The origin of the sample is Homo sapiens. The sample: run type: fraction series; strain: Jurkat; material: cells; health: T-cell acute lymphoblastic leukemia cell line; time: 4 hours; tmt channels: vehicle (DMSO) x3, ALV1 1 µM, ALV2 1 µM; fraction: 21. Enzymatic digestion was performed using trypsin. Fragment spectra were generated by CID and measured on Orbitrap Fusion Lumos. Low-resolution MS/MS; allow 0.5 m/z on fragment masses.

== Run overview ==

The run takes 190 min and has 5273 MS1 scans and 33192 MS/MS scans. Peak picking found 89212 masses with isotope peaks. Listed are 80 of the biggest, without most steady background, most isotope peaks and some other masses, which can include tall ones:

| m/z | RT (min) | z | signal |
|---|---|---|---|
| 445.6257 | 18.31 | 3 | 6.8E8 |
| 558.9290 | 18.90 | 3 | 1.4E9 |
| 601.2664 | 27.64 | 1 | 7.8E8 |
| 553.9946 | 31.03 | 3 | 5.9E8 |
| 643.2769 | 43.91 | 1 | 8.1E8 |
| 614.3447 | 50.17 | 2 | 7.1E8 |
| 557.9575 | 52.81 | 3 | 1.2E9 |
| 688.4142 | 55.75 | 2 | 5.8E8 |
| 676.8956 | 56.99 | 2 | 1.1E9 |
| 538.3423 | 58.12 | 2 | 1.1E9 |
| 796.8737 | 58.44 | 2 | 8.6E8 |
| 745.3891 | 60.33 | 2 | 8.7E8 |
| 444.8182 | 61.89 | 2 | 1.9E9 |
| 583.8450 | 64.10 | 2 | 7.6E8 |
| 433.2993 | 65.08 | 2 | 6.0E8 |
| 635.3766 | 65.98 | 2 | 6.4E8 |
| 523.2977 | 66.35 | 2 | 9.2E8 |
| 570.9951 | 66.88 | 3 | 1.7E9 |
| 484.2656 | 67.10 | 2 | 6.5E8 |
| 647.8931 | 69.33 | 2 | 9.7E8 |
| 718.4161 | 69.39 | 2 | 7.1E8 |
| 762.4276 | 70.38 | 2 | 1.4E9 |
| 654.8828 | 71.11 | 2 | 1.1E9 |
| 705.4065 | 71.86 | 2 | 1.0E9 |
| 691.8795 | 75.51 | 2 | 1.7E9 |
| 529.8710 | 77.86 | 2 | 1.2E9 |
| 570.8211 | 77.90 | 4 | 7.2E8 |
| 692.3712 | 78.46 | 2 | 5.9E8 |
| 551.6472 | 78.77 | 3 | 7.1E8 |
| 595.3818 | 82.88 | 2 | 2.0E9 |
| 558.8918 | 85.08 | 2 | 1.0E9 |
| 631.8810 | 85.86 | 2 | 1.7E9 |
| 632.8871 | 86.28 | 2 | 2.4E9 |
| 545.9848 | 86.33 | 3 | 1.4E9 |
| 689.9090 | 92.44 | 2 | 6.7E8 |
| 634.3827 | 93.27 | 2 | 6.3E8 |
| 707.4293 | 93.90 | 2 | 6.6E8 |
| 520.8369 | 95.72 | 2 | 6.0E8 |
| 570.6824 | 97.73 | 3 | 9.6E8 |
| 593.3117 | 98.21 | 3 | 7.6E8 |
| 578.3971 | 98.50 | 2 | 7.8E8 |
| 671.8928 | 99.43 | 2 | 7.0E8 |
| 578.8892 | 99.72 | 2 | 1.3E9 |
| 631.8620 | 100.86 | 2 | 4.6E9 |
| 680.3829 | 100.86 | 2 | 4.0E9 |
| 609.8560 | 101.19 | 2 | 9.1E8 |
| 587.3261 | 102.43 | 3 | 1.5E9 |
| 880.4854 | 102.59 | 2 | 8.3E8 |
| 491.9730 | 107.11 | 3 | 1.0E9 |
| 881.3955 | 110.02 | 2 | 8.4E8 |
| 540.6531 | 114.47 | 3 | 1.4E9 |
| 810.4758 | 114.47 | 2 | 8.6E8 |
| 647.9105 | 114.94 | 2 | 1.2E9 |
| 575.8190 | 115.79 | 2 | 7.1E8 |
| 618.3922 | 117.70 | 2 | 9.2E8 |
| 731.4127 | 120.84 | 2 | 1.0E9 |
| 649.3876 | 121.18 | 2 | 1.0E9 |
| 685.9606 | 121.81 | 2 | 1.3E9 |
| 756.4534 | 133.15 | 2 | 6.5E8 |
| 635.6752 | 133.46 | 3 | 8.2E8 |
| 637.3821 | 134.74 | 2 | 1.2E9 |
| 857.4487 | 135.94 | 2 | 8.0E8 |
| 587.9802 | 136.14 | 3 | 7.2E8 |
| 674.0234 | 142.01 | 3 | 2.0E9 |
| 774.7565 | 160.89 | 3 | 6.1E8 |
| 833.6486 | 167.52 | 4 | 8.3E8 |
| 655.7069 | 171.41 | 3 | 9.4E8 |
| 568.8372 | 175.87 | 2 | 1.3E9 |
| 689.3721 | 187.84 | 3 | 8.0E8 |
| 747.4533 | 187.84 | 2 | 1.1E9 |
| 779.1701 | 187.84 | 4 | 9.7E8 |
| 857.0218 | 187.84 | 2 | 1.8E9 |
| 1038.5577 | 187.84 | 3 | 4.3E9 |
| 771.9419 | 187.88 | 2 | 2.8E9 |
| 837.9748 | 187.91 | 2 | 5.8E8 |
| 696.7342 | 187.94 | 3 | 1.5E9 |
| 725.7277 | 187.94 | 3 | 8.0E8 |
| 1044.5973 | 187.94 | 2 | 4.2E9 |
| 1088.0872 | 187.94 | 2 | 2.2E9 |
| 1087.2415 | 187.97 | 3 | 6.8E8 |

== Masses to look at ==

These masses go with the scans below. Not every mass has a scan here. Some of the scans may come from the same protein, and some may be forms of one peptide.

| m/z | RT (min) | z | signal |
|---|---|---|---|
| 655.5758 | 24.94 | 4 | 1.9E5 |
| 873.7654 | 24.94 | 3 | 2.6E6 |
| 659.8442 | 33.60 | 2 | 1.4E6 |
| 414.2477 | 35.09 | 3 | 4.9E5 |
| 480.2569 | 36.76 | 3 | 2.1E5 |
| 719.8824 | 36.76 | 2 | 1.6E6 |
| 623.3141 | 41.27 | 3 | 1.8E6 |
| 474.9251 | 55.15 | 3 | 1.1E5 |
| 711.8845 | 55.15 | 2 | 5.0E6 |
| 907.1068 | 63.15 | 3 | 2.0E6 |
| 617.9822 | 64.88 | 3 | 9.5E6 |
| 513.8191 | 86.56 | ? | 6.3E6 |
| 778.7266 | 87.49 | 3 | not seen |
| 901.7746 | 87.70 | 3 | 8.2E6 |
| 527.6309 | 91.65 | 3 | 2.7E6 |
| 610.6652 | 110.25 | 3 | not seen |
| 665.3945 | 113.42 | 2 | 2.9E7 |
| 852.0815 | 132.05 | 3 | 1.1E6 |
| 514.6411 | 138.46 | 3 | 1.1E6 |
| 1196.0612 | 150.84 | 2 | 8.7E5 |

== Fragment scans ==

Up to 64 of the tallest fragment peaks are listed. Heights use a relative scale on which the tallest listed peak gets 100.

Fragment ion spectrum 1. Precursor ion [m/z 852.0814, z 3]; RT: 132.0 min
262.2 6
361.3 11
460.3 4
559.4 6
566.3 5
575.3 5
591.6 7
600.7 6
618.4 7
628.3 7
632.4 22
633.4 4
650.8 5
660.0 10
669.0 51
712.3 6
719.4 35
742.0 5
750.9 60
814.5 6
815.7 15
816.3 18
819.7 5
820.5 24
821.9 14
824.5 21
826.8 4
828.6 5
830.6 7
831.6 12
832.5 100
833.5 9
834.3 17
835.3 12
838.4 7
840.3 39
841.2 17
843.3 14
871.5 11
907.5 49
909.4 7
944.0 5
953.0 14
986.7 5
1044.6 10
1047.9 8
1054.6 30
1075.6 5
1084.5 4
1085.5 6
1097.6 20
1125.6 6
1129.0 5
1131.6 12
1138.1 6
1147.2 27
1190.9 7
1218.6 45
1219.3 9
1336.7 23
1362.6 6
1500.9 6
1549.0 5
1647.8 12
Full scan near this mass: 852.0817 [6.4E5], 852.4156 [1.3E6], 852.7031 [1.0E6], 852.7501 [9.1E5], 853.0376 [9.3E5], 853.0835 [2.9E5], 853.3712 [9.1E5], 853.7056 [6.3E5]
Peaks accounted for:
m/z 262.2: y(2) +SR
m/z 361.3: y(3) +V
m/z 460.3: y(4) +V
m/z 575.3: y(5) +D
m/z 632.4: y(6) +G
m/z 820.5: y(8) +TS
m/z 907.5: y(9) +S
m/z 1054.6: y(10) +F
m/z 1125.6: y(11) +A
m/z 1336.7: y(13) +PN
m/z 669.0: y(13)++
m/z 712.3: y(14)++ +S
m/z 559.4: b(3) +[+229.1629]-TDI
m/z 832.5: b(5) +C[+57.0215]L
m/z 1044.6: b(7) +PD
m/z 1131.6: b(8) +S
m/z 566.3: b(8)++
m/z 1218.6: b(9) +S
m/z 1500.9: b(12) +PNA
m/z 750.9: b(12)++
m/z 1647.8: b(13) +F
m/z 824.5: b(13)++
m/z 1047.9: b(18)++
m/z 1097.6: b(19)++ +V
m/z 1147.2: b(20)++ +V
m/z 1190.9: b(21)++ +S
m/z 660.0: y(13)-H2O++
m/z 814.5: b(5)-H2O
m/z 742.0: b(12)-H2O++
m/z 815.7: b(13)-H2O++
m/z 953.0: b(16)-H2O++
m/z 1138.1: b(20)-H2O++
m/z 719.4: y(7) or b(4)
m/z 633.4: y(6) isotope
m/z 833.5: b(5) isotope
Candidate: [+229.1629]-TDIC[+57.0215]LPDSSPNAFSTSGDVVSR, probability 0.99
Protein: Protein salvador homolog 1 (SAV1, Q9H4B6)

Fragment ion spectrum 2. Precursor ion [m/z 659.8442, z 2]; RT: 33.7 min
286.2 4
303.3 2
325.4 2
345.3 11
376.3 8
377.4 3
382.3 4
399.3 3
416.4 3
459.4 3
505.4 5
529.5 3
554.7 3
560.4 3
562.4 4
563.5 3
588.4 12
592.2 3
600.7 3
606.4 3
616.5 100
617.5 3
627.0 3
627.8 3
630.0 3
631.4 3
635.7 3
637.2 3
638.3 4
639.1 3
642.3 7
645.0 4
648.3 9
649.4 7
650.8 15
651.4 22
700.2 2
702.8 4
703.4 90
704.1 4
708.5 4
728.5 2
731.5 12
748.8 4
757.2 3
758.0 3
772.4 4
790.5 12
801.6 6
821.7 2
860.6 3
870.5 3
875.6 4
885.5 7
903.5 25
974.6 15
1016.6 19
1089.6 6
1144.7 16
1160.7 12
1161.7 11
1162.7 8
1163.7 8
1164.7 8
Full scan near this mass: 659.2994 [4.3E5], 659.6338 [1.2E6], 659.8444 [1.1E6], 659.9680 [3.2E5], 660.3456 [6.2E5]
Peaks accounted for:
m/z 303.3: y(2) +QR
m/z 416.4: y(3) +L
m/z 529.5: y(4) +I
m/z 616.5: y(5) +S
m/z 731.5: y(6) +D
m/z 860.6: y(7) +E
m/z 974.6: y(8) +N
m/z 345.3: b(1) +[+229.1629]-D
m/z 459.4: b(2) +N
m/z 588.4: b(3) +E
m/z 703.4: b(4) +D
m/z 790.5: b(5) +S
m/z 903.5: b(6) +I
m/z 1016.6: b(7) +L
m/z 1144.7: b(8) +Q
m/z 286.2: y(2)-NH3
m/z 399.3: y(3)-NH3
m/z 772.4: b(5)-H2O
m/z 885.5: b(6)-H2O
m/z 560.4: a(3)
m/z 650.8: prec-H2O++
m/z 617.5: y(5) isotope
Candidate: [+229.1629]-DNEDSILQR, probability 0.99
Protein: Rap guanine nucleotide exchange factor 6 (RAPGEF6, Q8TEU7)

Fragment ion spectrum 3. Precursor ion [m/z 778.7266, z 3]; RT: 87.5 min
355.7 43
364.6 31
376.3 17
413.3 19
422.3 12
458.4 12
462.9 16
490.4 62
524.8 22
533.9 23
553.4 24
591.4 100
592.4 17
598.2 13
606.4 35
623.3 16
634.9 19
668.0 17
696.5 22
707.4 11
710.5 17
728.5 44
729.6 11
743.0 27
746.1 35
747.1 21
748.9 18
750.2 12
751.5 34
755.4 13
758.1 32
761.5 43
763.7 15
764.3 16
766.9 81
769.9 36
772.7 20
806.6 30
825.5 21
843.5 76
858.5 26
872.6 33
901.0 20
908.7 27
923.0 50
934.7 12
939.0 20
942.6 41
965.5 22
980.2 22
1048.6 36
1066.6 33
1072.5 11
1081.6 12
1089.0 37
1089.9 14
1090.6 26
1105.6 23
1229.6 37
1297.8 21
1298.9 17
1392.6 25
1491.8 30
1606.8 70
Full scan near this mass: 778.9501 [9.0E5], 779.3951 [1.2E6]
Peaks accounted for:
m/z 376.3: y(1) +K[+229.1629]
m/z 490.4: y(2) +N
m/z 591.4: y(3) +T
m/z 728.5: y(4) +H
m/z 843.5: y(5) +D
m/z 422.3: y(5)++
m/z 942.6: y(6) +V
m/z 1105.6: y(7) +Y
m/z 553.4: y(7)++
m/z 634.9: y(8)++ +Y
m/z 939.0: y(14)++
m/z 458.4: b(2) +[+229.1629]-VE
m/z 761.5: b(5) +SSE
m/z 965.5: b(7) +FG
m/z 1066.6: b(8) +T
m/z 533.9: b(8)++
m/z 1229.6: b(9) +Y
m/z 1392.6: b(10) +Y
m/z 1491.8: b(11) +V
m/z 1606.8: b(12) +D
m/z 872.6: b(13)++ +H
m/z 923.0: b(14)++ +T
m/z 980.2: b(15)++ +N
m/z 710.5: y(4)-H2O
m/z 825.5: y(5)-H2O
m/z 524.8: b(8)-H2O++
m/z 606.4: b(9)-H2O++
m/z 772.7: prec-H2O+++
m/z 592.4: y(3) isotope
m/z 729.6: y(4) isotope
Candidate: [+229.1629]-VESSEFGTYYVDHTNK[+229.1629], probability 0.99
Protein: Protein salvador homolog 1 (SAV1, Q9H4B6)

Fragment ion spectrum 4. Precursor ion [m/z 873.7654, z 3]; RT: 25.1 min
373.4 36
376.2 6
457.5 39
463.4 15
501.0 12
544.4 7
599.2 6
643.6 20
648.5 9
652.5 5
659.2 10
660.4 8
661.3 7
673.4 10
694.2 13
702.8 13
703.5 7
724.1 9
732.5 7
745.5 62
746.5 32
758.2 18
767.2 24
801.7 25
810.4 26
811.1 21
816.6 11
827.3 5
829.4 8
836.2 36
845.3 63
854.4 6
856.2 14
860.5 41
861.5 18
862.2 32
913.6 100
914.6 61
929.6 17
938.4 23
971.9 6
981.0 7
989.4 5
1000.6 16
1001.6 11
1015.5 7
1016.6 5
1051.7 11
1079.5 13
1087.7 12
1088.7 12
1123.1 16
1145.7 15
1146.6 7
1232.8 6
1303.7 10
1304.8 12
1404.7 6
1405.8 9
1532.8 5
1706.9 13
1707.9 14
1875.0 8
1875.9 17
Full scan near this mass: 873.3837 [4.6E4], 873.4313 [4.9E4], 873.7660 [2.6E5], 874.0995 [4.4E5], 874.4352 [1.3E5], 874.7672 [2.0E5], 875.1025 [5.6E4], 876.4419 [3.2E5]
Peaks accounted for:
m/z 376.2: y(1) +K[+229.1629]
m/z 463.4: y(2) +S
m/z 648.5: y(4) +GQ
m/z 745.5: y(5) +P
m/z 373.4: y(5)++
m/z 816.6: y(6) +A
m/z 913.6: y(7) +P
m/z 457.5: y(7)++
m/z 1000.6: y(8) +S
m/z 501.0: y(8)++
m/z 1087.7: y(9) +S
m/z 544.4: y(9)++
m/z 659.2: y(11)++ +TQ
m/z 732.5: b(4)
m/z 860.5: b(5) +Q
m/z 1145.7: b(8) +PST
m/z 1232.8: b(9) +S
m/z 1303.7: b(10) +A
m/z 652.5: b(10)++
m/z 1404.7: b(11) +T
m/z 702.8: b(11)++
m/z 1532.8: b(12) +Q
m/z 767.2: b(12)++
m/z 810.4: b(13)++ +S
m/z 1706.9: b(14) +S
m/z 1875.0: b(16) +PA
m/z 938.4: b(16)++
m/z 1079.5: b(19)++ +PGQ
m/z 643.6: b(10)-H2O++
m/z 758.2: b(12)-H2O++
m/z 801.7: b(13)-H2O++
m/z 845.3: b(14)-H2O++
m/z 694.2: b(11)-H2O++ or y(12)++
m/z 746.5: y(5) isotope
m/z 861.5: b(5) isotope
m/z 914.6: y(7) isotope
m/z 1001.6: y(8) isotope
m/z 1146.6: b(8) isotope
m/z 1707.9: b(14) isotope
Candidate: [+229.1629]-EEEDQPSTSATQSSPAPGQSK[+229.1629], probability 0.99
Protein: Histone acetyltransferase p300 (EP300, Q09472)

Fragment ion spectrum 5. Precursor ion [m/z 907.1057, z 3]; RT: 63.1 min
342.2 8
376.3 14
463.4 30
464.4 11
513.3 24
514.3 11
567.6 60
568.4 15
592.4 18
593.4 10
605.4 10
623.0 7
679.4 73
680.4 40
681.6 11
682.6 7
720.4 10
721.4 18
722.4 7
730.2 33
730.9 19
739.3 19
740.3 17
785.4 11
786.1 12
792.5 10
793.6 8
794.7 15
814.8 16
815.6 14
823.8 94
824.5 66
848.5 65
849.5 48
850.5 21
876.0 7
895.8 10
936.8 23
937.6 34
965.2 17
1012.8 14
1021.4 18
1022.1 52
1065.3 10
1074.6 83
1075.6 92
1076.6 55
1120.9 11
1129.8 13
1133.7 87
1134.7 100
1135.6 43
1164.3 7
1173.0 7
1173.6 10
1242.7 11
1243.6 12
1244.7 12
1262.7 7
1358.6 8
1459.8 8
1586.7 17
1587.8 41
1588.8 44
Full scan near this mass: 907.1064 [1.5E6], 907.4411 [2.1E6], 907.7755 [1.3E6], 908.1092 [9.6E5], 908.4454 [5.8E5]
Peaks accounted for:
m/z 376.3: y(1) +K[+229.1629]
m/z 463.4: y(2) +S
m/z 592.4: y(3) +E
m/z 679.4: y(4) +S
m/z 792.5: y(5) +I
m/z 1133.7: y(8) +PED
m/z 567.6: y(8)++
m/z 739.3: y(11)++ +DTQ
m/z 823.8: y(13)++ +PA
m/z 936.8: y(15)++ +PE
m/z 605.4: b(3) +[+229.1629]-M[+15.9949]EV
m/z 720.4: b(4) +D
m/z 848.5: b(5) +Q
m/z 1074.6: b(7) +PE
m/z 1242.7: b(9) +PA
m/z 730.2: b(11)++ +DT
m/z 1586.7: b(12) +Q
m/z 1021.4: b(16)++
m/z 1173.0: b(19)++ +SES
m/z 1243.6: y(9)-H2O
m/z 1459.8: y(11)-H2O
m/z 464.4: y(2) isotope
m/z 680.4: y(4) isotope
Candidate: [+229.1629]-M[+15.9949]EVDQPEPADTQPEDISESK[+229.1629], probability 0.99
Protein: Histone acetyltransferase p300 (EP300, Q09472)

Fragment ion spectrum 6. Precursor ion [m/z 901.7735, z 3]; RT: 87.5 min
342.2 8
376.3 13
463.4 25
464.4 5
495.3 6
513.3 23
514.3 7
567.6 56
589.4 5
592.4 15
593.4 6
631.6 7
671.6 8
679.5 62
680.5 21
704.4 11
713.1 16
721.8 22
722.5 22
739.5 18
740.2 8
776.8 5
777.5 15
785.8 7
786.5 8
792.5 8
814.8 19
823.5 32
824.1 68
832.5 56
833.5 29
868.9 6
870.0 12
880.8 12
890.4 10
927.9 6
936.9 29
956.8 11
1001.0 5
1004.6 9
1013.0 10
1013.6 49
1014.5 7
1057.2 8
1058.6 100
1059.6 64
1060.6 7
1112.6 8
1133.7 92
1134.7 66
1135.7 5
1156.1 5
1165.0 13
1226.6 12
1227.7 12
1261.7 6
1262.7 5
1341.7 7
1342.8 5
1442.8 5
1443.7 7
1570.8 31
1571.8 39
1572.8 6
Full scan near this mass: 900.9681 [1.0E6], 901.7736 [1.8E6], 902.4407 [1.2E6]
Compared with scan 5, the neutral mass is about 16.00 Da lighter. Recurring here: that scan's y(3), y(4), y(5), y(8), y(8)++, y(11)++, y(13)++ and y(15)++. Moved by the same mass: scan 5's b(3) to 589.4, b(4) to 704.4, b(5) to 832.5, b(7) to 1058.6, b(9) to 1226.6.
Peaks accounted for:
m/z 376.3: y(1) +K[+229.1629]
m/z 463.4: y(2) +S
m/z 592.4: y(3) +E
m/z 679.5: y(4) +S
m/z 792.5: y(5) +I
m/z 1133.7: y(8) +PED
m/z 567.6: y(8)++
m/z 1261.7: y(9) +Q
m/z 631.6: y(9)++
m/z 739.5: y(11)++ +DT
m/z 823.5: y(13)++ +PA
m/z 936.9: y(15)++ +PE
m/z 589.4: b(3) +[+229.1629]-MEV
m/z 704.4: b(4) +D
m/z 832.5: b(5) +Q
m/z 1058.6: b(7) +PE
m/z 1226.6: b(9) +PA
m/z 1341.7: b(10) +D
m/z 671.6: b(10)++
m/z 1442.8: b(11) +T
m/z 721.8: b(11)++
m/z 1570.8: b(12) +Q
m/z 785.8: b(12)++
m/z 956.8: b(15)++ +PED
m/z 1013.0: b(16)++ +I
m/z 1165.0: b(19)++ +SES
m/z 713.1: b(11)-H2O++
m/z 464.4: y(2) isotope
m/z 593.4: y(3) isotope
m/z 680.5: y(4) isotope
m/z 833.5: b(5) isotope
m/z 1059.6: b(7) isotope
m/z 1134.7: y(8) isotope
m/z 1227.7: b(9) isotope
m/z 1262.7: y(9) isotope
m/z 1342.8: b(10) isotope
Candidate: [+229.1629]-MEVDQPEPADTQPEDISESK[+229.1629], probability 0.99
Protein: Histone acetyltransferase p300 (EP300, Q09472)

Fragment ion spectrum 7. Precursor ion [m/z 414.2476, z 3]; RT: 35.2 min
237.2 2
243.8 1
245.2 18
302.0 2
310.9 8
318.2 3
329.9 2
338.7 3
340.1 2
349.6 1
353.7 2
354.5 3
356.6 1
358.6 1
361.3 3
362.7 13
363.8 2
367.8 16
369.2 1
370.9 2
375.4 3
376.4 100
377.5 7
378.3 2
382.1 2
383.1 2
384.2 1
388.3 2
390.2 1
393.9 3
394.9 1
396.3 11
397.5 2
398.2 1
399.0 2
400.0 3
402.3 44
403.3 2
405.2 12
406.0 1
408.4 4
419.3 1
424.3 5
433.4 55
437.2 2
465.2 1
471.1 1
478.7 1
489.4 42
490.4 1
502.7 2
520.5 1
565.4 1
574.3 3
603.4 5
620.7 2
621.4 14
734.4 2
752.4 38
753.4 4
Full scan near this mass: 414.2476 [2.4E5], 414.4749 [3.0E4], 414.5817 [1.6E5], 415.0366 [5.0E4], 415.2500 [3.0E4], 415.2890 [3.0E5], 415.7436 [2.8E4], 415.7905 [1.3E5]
Peaks accounted for:
m/z 376.4: y(1) +K[+229.1629]
m/z 489.4: y(2) +I
m/z 245.2: y(2)++
m/z 310.9: y(3)++ +M
m/z 361.3: y(4)++ +T
m/z 405.2: y(5)++ +S
m/z 237.2: b(2) +VH
m/z 621.4: b(6)
m/z 752.4: b(7) +M
m/z 734.4: b(7)-H2O
m/z 367.8: b(7)-H2O++
m/z 433.4: b(8)++ or b(4)
m/z 377.5: y(1) isotope
m/z 490.4: y(2) isotope
m/z 753.4: b(7) isotope
Candidate: VHPVSTMIK[+229.1629], probability 0.98
Protein: L-lactate dehydrogenase A chain (LDHA, P00338)

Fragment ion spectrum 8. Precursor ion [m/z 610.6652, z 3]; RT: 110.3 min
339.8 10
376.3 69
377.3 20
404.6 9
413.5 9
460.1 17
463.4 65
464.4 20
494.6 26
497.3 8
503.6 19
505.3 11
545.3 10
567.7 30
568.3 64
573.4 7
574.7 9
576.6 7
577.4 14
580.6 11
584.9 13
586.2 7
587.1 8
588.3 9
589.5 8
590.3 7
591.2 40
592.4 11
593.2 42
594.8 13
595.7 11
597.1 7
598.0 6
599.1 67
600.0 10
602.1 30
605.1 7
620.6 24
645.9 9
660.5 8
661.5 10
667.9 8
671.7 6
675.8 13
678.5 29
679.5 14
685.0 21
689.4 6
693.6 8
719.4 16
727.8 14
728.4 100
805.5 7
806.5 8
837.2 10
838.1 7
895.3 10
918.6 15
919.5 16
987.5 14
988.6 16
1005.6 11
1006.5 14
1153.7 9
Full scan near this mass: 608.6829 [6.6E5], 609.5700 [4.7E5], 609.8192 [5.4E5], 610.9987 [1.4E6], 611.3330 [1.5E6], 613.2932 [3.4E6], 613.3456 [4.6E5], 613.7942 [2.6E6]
Peaks accounted for:
m/z 376.3: y(1) +K[+229.1629]
m/z 463.4: y(2) +S
m/z 678.5: y(4) +SQ
m/z 339.8: y(4)++
m/z 413.5: y(5)++ +F
m/z 505.3: b(2) +[+229.1629]-FQ
m/z 805.5: b(5) +NAN[+0.9840]
m/z 918.6: b(6) +L
m/z 460.1: b(6)++
m/z 1005.6: b(7) +S
m/z 503.6: b(7)++
m/z 620.6: b(9)++ +FS
m/z 573.4: y(3)-H2O
m/z 660.5: y(4)-H2O
m/z 987.5: b(7)-H2O
m/z 727.8: y(11)++ or b(11)++
m/z 464.4: y(2) isotope
m/z 679.5: y(4) isotope
Candidate: [+229.1629]-FQNAN[+0.9840]LSFSQSK[+229.1629], probability 0.55; [+229.1629]-FQN[+0.9840]ANLSFSQSK[+229.1629], probability 0.40
Protein: Probable ATP-dependent RNA helicase DDX60-like (DDX60L, Q5H9U9)

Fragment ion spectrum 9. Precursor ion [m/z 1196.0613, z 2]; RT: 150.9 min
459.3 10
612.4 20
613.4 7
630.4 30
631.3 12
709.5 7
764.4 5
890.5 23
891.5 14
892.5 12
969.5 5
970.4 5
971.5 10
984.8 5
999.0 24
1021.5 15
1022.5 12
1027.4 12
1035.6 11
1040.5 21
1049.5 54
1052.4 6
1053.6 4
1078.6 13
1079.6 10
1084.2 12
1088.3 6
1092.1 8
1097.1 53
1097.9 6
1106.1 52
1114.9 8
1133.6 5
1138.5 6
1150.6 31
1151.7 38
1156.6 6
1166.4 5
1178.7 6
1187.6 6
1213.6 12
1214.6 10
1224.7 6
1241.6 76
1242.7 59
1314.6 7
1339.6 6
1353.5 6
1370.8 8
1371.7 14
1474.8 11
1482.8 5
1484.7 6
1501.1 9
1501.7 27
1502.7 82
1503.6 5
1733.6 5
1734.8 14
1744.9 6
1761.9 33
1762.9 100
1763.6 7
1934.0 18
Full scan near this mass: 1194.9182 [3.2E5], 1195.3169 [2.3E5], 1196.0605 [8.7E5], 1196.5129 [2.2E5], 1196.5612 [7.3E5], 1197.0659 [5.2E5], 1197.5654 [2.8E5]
Peaks accounted for:
m/z 630.4: y(5)
m/z 890.5: y(7) +PY
m/z 1053.6: y(8) +Y
m/z 1150.6: y(9) +P
m/z 1370.8: y(11) +GY
m/z 459.3: b(2) +[+229.1629]-ND
m/z 764.4: b(5) +TGF
m/z 892.5: b(6) +Q
m/z 1021.5: b(7) +E
m/z 1078.6: b(8) +G
m/z 1241.6: b(9) +Y
m/z 1501.7: b(11) +PY
m/z 1761.9: b(13) +PY
m/z 612.4: y(5)-H2O
m/z 1035.6: y(8)-H2O
m/z 1482.8: y(12)-NH3
m/z 1224.7: b(9)-NH3
m/z 1484.7: b(11)-NH3
m/z 1744.9: b(13)-NH3
m/z 1213.6: a(9)
m/z 613.4: y(5)-H2O isotope
m/z 631.3: y(5) isotope
m/z 891.5: y(7) isotope
m/z 1022.5: b(7) isotope
m/z 1079.6: b(8) isotope
m/z 1242.7: b(9) isotope
Candidate: [+229.1629]-NDTGFQEGYPYPYPHTLY, probability 0.99
Protein: Large ribosomal subunit protein mL37 (MRPL37, Q9BZE1)

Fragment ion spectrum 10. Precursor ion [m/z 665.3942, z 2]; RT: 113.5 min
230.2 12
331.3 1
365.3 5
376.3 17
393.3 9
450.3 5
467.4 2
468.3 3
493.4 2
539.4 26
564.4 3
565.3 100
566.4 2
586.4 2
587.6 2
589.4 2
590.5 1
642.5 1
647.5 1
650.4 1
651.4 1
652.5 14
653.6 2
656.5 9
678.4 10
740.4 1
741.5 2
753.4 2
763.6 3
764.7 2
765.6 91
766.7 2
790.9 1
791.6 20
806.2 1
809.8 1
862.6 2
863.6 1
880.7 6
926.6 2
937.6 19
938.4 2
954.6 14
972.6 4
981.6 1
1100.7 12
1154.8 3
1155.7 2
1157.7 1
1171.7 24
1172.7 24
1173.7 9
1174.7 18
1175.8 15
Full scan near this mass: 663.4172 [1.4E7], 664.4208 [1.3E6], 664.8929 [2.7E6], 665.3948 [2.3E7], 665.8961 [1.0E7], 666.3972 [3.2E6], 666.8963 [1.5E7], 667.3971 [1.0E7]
Peaks accounted for:
m/z 376.3: y(1) +K[+229.1629]
m/z 539.4: y(2) +Y
m/z 652.5: y(3) +L
m/z 765.6: y(4) +L
m/z 880.7: y(5) +D
m/z 937.6: y(6) +G
m/z 393.3: b(1) +[+229.1629]-Y
m/z 450.3: b(2) +G
m/z 565.3: b(3) +D
m/z 678.4: b(4) +L
m/z 791.6: b(5) +L
m/z 954.6: b(6) +Y
m/z 862.6: y(5)-H2O
m/z 365.3: a(1)
m/z 763.6: a(5)
m/z 656.5: prec-H2O++
m/z 566.4: b(3) isotope
m/z 653.6: y(3) isotope
m/z 766.7: y(4) isotope
Candidate: [+229.1629]-YGDLLYK[+229.1629], probability 0.99
Protein: Kelch repeat and BTB domain-containing protein 6 (KBTBD6, Q86V97) (or a close relative)

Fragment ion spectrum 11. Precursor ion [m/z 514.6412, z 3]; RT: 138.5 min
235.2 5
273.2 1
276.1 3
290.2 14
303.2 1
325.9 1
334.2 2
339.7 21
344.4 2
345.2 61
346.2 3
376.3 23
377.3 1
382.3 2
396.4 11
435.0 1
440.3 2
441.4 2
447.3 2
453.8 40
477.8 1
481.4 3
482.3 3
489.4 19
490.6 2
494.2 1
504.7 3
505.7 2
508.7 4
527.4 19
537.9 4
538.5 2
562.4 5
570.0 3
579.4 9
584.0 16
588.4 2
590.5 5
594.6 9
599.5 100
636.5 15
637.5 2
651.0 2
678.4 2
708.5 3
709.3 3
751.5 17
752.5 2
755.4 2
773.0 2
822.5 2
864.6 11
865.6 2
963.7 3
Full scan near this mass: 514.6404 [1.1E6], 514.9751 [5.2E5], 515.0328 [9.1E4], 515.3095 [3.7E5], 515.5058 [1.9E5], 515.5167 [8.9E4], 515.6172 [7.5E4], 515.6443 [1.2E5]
Peaks accounted for:
m/z 376.3: y(1) +K[+229.1629]
m/z 489.4: y(2) +L
m/z 636.5: y(3) +F
m/z 751.5: y(4) +D
m/z 864.6: y(5) +L
m/z 963.7: y(6) +V
m/z 482.3: y(6)++
m/z 599.5: y(8)++ +PH
m/z 345.2: b(1) +[+229.1629]-D
m/z 579.4: b(3) +PH
m/z 290.2: b(3)++
m/z 678.4: b(4) +V
m/z 339.7: b(4)++
m/z 396.4: b(5)++ +L
m/z 453.8: b(6)++ +D
m/z 527.4: b(7)++ +F
m/z 584.0: b(8)++ +L
m/z 590.5: y(8)-H2O++
m/z 508.7: prec-H2O+++
m/z 377.3: y(1) isotope
m/z 490.6: y(2) isotope
m/z 637.5: y(3) isotope
m/z 752.5: y(4) isotope
m/z 865.6: y(5) isotope
Candidate: [+229.1629]-DPHVLDFLK[+229.1629], probability 0.99
Protein: Probable ATP-dependent RNA helicase DDX60-like (DDX60L, Q5H9U9)

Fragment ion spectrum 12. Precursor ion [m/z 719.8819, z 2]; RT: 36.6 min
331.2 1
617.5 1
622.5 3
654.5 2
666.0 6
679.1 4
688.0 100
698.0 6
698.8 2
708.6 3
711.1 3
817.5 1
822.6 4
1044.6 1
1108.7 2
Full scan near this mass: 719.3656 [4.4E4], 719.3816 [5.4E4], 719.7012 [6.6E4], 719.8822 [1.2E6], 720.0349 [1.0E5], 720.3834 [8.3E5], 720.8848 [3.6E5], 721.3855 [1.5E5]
Peaks accounted for:
m/z 817.5: y(7)
m/z 1108.7: y(9) +YQ
m/z 331.2: b(1) +[+229.1629]-T
m/z 622.5: b(3) +YQ
m/z 822.6: b(5) +VT
m/z 711.1: prec-H2O++
Candidate: [+229.1629]-TYQVTPM[+15.9949]TPR, probability 0.90
Protein: Disks large-associated protein 5 (DLGAP5, Q15398)

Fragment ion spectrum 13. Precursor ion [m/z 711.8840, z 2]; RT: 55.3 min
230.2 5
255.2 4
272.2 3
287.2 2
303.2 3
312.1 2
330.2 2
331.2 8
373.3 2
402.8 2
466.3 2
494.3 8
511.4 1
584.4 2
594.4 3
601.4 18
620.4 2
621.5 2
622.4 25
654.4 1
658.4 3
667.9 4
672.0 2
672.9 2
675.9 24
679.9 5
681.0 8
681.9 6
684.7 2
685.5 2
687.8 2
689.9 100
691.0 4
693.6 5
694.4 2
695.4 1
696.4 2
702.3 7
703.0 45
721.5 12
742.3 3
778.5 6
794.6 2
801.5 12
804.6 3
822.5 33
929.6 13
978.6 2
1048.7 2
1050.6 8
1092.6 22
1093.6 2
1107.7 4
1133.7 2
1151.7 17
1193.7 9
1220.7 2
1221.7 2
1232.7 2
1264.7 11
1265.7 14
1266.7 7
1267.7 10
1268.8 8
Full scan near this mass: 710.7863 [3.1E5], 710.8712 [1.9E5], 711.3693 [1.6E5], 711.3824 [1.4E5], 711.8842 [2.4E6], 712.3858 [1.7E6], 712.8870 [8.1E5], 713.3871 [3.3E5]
Relative to scan 12, this peptide measures about 16.00 Da lighter. The peaks in common include scan 12's b(1), b(3) and b(5). Moved by the same mass: that scan's y(7) to 801.5, y(9) to 1092.6.
Peaks accounted for:
m/z 272.2: y(2) +PR
m/z 373.3: y(3) +T
m/z 601.4: y(5) +PM
m/z 702.3: y(6) +T
m/z 801.5: y(7) +V
m/z 929.6: y(8) +Q
m/z 1092.6: y(9) +Y
m/z 331.2: b(1) +[+229.1629]-T
m/z 494.3: b(2) +Y
m/z 622.4: b(3) +Q
m/z 721.5: b(4) +V
m/z 822.5: b(5) +T
m/z 1050.6: b(7) +PM
m/z 1151.7: b(8) +T
m/z 255.2: y(2)-NH3
m/z 584.4: y(5)-NH3
m/z 804.6: b(5)-H2O
m/z 1133.7: b(8)-H2O
m/z 303.2: a(1)
m/z 466.3: a(2)
m/z 594.4: a(3)
m/z 693.6: a(4)
m/z 703.0: prec-H2O++
m/z 1093.6: y(9) isotope
Candidate: [+229.1629]-TYQVTPMTPR, probability 0.99
Protein: Disks large-associated protein 5 (DLGAP5, Q15398)

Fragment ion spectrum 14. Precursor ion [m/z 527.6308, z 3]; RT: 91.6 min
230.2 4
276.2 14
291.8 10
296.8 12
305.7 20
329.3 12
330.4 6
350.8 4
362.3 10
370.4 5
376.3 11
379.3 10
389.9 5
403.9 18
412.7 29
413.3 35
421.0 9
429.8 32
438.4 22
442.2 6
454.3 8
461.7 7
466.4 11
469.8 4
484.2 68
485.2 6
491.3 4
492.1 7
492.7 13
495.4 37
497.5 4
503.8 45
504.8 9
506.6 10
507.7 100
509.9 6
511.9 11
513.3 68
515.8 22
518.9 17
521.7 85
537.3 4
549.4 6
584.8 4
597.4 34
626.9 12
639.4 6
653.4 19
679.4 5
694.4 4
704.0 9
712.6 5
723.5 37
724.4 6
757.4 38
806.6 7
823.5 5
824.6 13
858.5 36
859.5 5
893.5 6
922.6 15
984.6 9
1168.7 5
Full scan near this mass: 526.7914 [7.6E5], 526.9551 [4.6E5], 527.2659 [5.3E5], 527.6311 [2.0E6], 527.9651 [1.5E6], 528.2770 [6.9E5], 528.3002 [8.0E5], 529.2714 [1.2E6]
Peaks accounted for:
m/z 276.2: y(2) +TR
m/z 413.3: y(3) +H
m/z 484.2: y(4) +A
m/z 597.4: y(5) +L
m/z 757.4: y(6) +C[+57.0215]
m/z 379.3: y(6)++
m/z 858.5: y(7) +T
m/z 429.8: y(7)++
m/z 626.9: y(11)++
m/z 329.3: b(1) +[+229.1629]-V
m/z 513.3: b(3) +PS
m/z 723.5: b(5) +PL
m/z 362.3: b(5)++
m/z 824.6: b(6) +T
m/z 984.6: b(7) +C[+57.0215]
m/z 492.7: b(7)++
m/z 549.4: b(8)++ +L
m/z 1168.7: b(9) +A
m/z 653.4: b(10)++ +H
m/z 704.0: b(11)++ +T
m/z 466.4: y(4)-H2O
m/z 370.4: y(6)-H2O++
m/z 421.0: y(7)-H2O++
m/z 495.4: b(3)-H2O
m/z 806.6: b(6)-H2O
m/z 403.9: b(6)-H2O++
m/z 521.7: prec-H2O+++
m/z 485.2: y(4) isotope
m/z 724.4: b(5) isotope
m/z 859.5: y(7) isotope
Candidate: [+229.1629]-VPSPLTC[+57.0215]LAHTR, probability 0.99
Protein: Kelch repeat and BTB domain-containing protein 6 (KBTBD6, Q86V97)

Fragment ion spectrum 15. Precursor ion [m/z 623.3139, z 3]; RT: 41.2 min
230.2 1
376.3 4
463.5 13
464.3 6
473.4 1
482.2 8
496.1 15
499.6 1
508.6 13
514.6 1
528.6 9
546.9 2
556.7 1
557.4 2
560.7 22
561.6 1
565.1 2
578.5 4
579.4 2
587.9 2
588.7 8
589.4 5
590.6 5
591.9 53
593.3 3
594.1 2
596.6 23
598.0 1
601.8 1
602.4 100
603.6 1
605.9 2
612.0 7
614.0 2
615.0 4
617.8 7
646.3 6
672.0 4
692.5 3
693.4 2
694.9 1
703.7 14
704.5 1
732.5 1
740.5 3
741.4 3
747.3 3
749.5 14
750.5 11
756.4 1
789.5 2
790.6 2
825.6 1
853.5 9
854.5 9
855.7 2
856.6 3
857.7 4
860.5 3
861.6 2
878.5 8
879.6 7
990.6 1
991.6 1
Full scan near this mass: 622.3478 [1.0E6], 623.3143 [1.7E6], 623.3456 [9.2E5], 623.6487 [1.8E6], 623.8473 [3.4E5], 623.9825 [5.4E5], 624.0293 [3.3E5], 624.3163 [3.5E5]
Peaks accounted for:
m/z 376.3: y(1) +K[+229.1629]
m/z 463.5: y(2) +S
m/z 578.5: y(3) +D
m/z 692.5: y(4) +N
m/z 749.5: y(5) +G
m/z 878.5: y(6) +E
m/z 565.1: y(8)++ +LH
m/z 593.3: b(3) +[+229.1629]-DM[+15.9949]T
m/z 740.5: b(4) +F
m/z 853.5: b(5) +L
m/z 990.6: b(6) +H
m/z 496.1: b(6)++
m/z 560.7: b(7)++ +E
m/z 588.7: b(8)++ +G
m/z 703.7: b(10)++ +ND
m/z 860.5: y(6)-H2O
m/z 508.6: y(7)++ or y(11)+++
Candidate: [+229.1629]-DM[+15.9949]TFLHEGNDSK[+229.1629], probability 0.99
Protein: Rap guanine nucleotide exchange factor 6 (RAPGEF6, Q8TEU7)

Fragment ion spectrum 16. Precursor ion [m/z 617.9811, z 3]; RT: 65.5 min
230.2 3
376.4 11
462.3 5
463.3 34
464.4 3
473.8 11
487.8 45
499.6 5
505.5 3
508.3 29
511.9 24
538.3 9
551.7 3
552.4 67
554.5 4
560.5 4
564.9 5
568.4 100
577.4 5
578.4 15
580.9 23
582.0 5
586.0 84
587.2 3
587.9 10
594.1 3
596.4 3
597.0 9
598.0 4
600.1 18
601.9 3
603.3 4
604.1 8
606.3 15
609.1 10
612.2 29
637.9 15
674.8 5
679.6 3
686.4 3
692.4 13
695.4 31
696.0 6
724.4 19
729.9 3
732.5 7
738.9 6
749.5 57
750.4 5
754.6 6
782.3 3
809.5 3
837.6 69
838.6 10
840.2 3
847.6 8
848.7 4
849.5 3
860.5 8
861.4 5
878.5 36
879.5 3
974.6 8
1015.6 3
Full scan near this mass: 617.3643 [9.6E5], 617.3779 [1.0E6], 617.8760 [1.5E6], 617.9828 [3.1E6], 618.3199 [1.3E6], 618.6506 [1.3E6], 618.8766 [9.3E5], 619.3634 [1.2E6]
Compared with scan 15, this peptide measures about 16.00 Da lighter. Recurring here: scan 15's y(1), y(2), y(3), y(4), y(5), y(6) and y(8)++. Moved by the same mass, divided by the ion's charge: that scan's b(3) to 577.4, b(4) to 724.4, b(5) to 837.6, b(6) to 974.6, b(6)++ to 487.8.
Peaks accounted for:
m/z 376.4: y(1) +K[+229.1629]
m/z 463.3: y(2) +S
m/z 578.4: y(3) +D
m/z 692.4: y(4) +N
m/z 749.5: y(5) +G
m/z 878.5: y(6) +E
m/z 1015.6: y(7) +H
m/z 508.3: y(7)++
m/z 564.9: y(8)++ +L
m/z 754.6: y(11)++ +MTF
m/z 577.4: b(3) +[+229.1629]-DMT
m/z 724.4: b(4) +F
m/z 837.6: b(5) +L
m/z 974.6: b(6) +H
m/z 487.8: b(6)++
m/z 552.4: b(7)++ +E
m/z 580.9: b(8)++ +G
m/z 637.9: b(9)++ +N
m/z 695.4: b(10)++ +D
m/z 738.9: b(11)++ +S
m/z 560.5: y(3)-H2O
m/z 732.5: y(5)-NH3
m/z 860.5: y(6)-H2O
m/z 809.5: a(5)
m/z 612.2: prec-H2O+++
m/z 464.4: y(2) isotope
m/z 750.4: y(5) isotope
m/z 838.6: b(5) isotope
m/z 879.5: y(6) isotope
Candidate: [+229.1629]-DMTFLHEGNDSK[+229.1629], probability 0.99
Protein: Rap guanine nucleotide exchange factor 6 (RAPGEF6, Q8TEU7)

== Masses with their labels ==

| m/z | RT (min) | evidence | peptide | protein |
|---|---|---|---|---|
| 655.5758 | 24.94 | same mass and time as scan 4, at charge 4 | [+229.1629]-EEEDQPSTSATQSSPAPGQSK[+229.1629] | EP300 |
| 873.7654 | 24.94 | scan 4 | [+229.1629]-EEEDQPSTSATQSSPAPGQSK[+229.1629] | EP300 |
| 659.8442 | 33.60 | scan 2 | [+229.1629]-DNEDSILQR | RAPGEF6 |
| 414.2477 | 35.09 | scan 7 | VHPVSTMIK[+229.1629] | LDHA |
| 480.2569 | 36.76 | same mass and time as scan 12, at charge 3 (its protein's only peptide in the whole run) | [+229.1629]-TYQVTPM[+15.9949]TPR | DLGAP5 (rests on one peptide) |
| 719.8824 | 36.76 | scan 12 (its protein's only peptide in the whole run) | [+229.1629]-TYQVTPM[+15.9949]TPR | DLGAP5 (rests on one peptide) |
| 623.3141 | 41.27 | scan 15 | [+229.1629]-DM[+15.9949]TFLHEGNDSK[+229.1629] | RAPGEF6 |
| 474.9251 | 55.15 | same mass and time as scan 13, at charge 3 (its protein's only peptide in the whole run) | [+229.1629]-TYQVTPMTPR | DLGAP5 (rests on one peptide) |
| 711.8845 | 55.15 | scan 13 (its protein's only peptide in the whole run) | [+229.1629]-TYQVTPMTPR | DLGAP5 (rests on one peptide) |
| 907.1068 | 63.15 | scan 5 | [+229.1629]-M[+15.9949]EVDQPEPADTQPEDISESK[+229.1629] | EP300 |
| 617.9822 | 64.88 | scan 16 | [+229.1629]-DMTFLHEGNDSK[+229.1629] | RAPGEF6 |
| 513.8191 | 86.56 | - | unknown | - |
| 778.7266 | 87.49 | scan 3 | [+229.1629]-VESSEFGTYYVDHTNK[+229.1629] | SAV1 |
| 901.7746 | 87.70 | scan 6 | [+229.1629]-MEVDQPEPADTQPEDISESK[+229.1629] | EP300 |
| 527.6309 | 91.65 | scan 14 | [+229.1629]-VPSPLTC[+57.0215]LAHTR | KBTBD6 |
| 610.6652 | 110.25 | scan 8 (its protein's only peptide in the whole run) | [+229.1629]-FQNAN[+0.9840]LSFSQSK[+229.1629] (site uncertain) | DDX60L (rests on one peptide) |
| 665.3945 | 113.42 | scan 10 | [+229.1629]-YGDLLYK[+229.1629] | KBTBD6 (or a close relative) |
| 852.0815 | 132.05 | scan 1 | [+229.1629]-TDIC[+57.0215]LPDSSPNAFSTSGDVVSR | SAV1 |
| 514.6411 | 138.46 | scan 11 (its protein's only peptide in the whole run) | [+229.1629]-DPHVLDFLK[+229.1629] | DDX60L (rests on one peptide) |
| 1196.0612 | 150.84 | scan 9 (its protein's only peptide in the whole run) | [+229.1629]-NDTGFQEGYPYPYPHTLY | MRPL37 (rests on one peptide) |

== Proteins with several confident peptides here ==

- Scans 1 and 3: 2 peptides of Protein salvador homolog 1 (SAV1, Q9H4B6). These scans cover residues 48-69 and 243-258 of its 383 residues.
- Scans 2, 15 and 16: 2 peptides of Rap guanine nucleotide exchange factor 6 (RAPGEF6, Q8TEU7). These scans cover residues 123-131 and 1019-1030 of its 1601 residues.
- Scans 4, 5 and 6: 2 peptides of Histone acetyltransferase p300 (EP300, Q09472). These scans cover residues 982-1001 and 1025-1045 of its 2414 residues.
- Scans 8 and 11: 2 peptides of Probable ATP-dependent RNA helicase DDX60-like (DDX60L, Q5H9U9). These scans cover residues 510-518 and 1484-1495 of its 1706 residues.
- Scans 10 and 14: 2 peptides of Kelch repeat and BTB domain-containing protein 6 (KBTBD6, Q86V97). These scans cover residues 303-309 and 369-380 of its 674 residues. 1 of the peptides could also come from a close relative.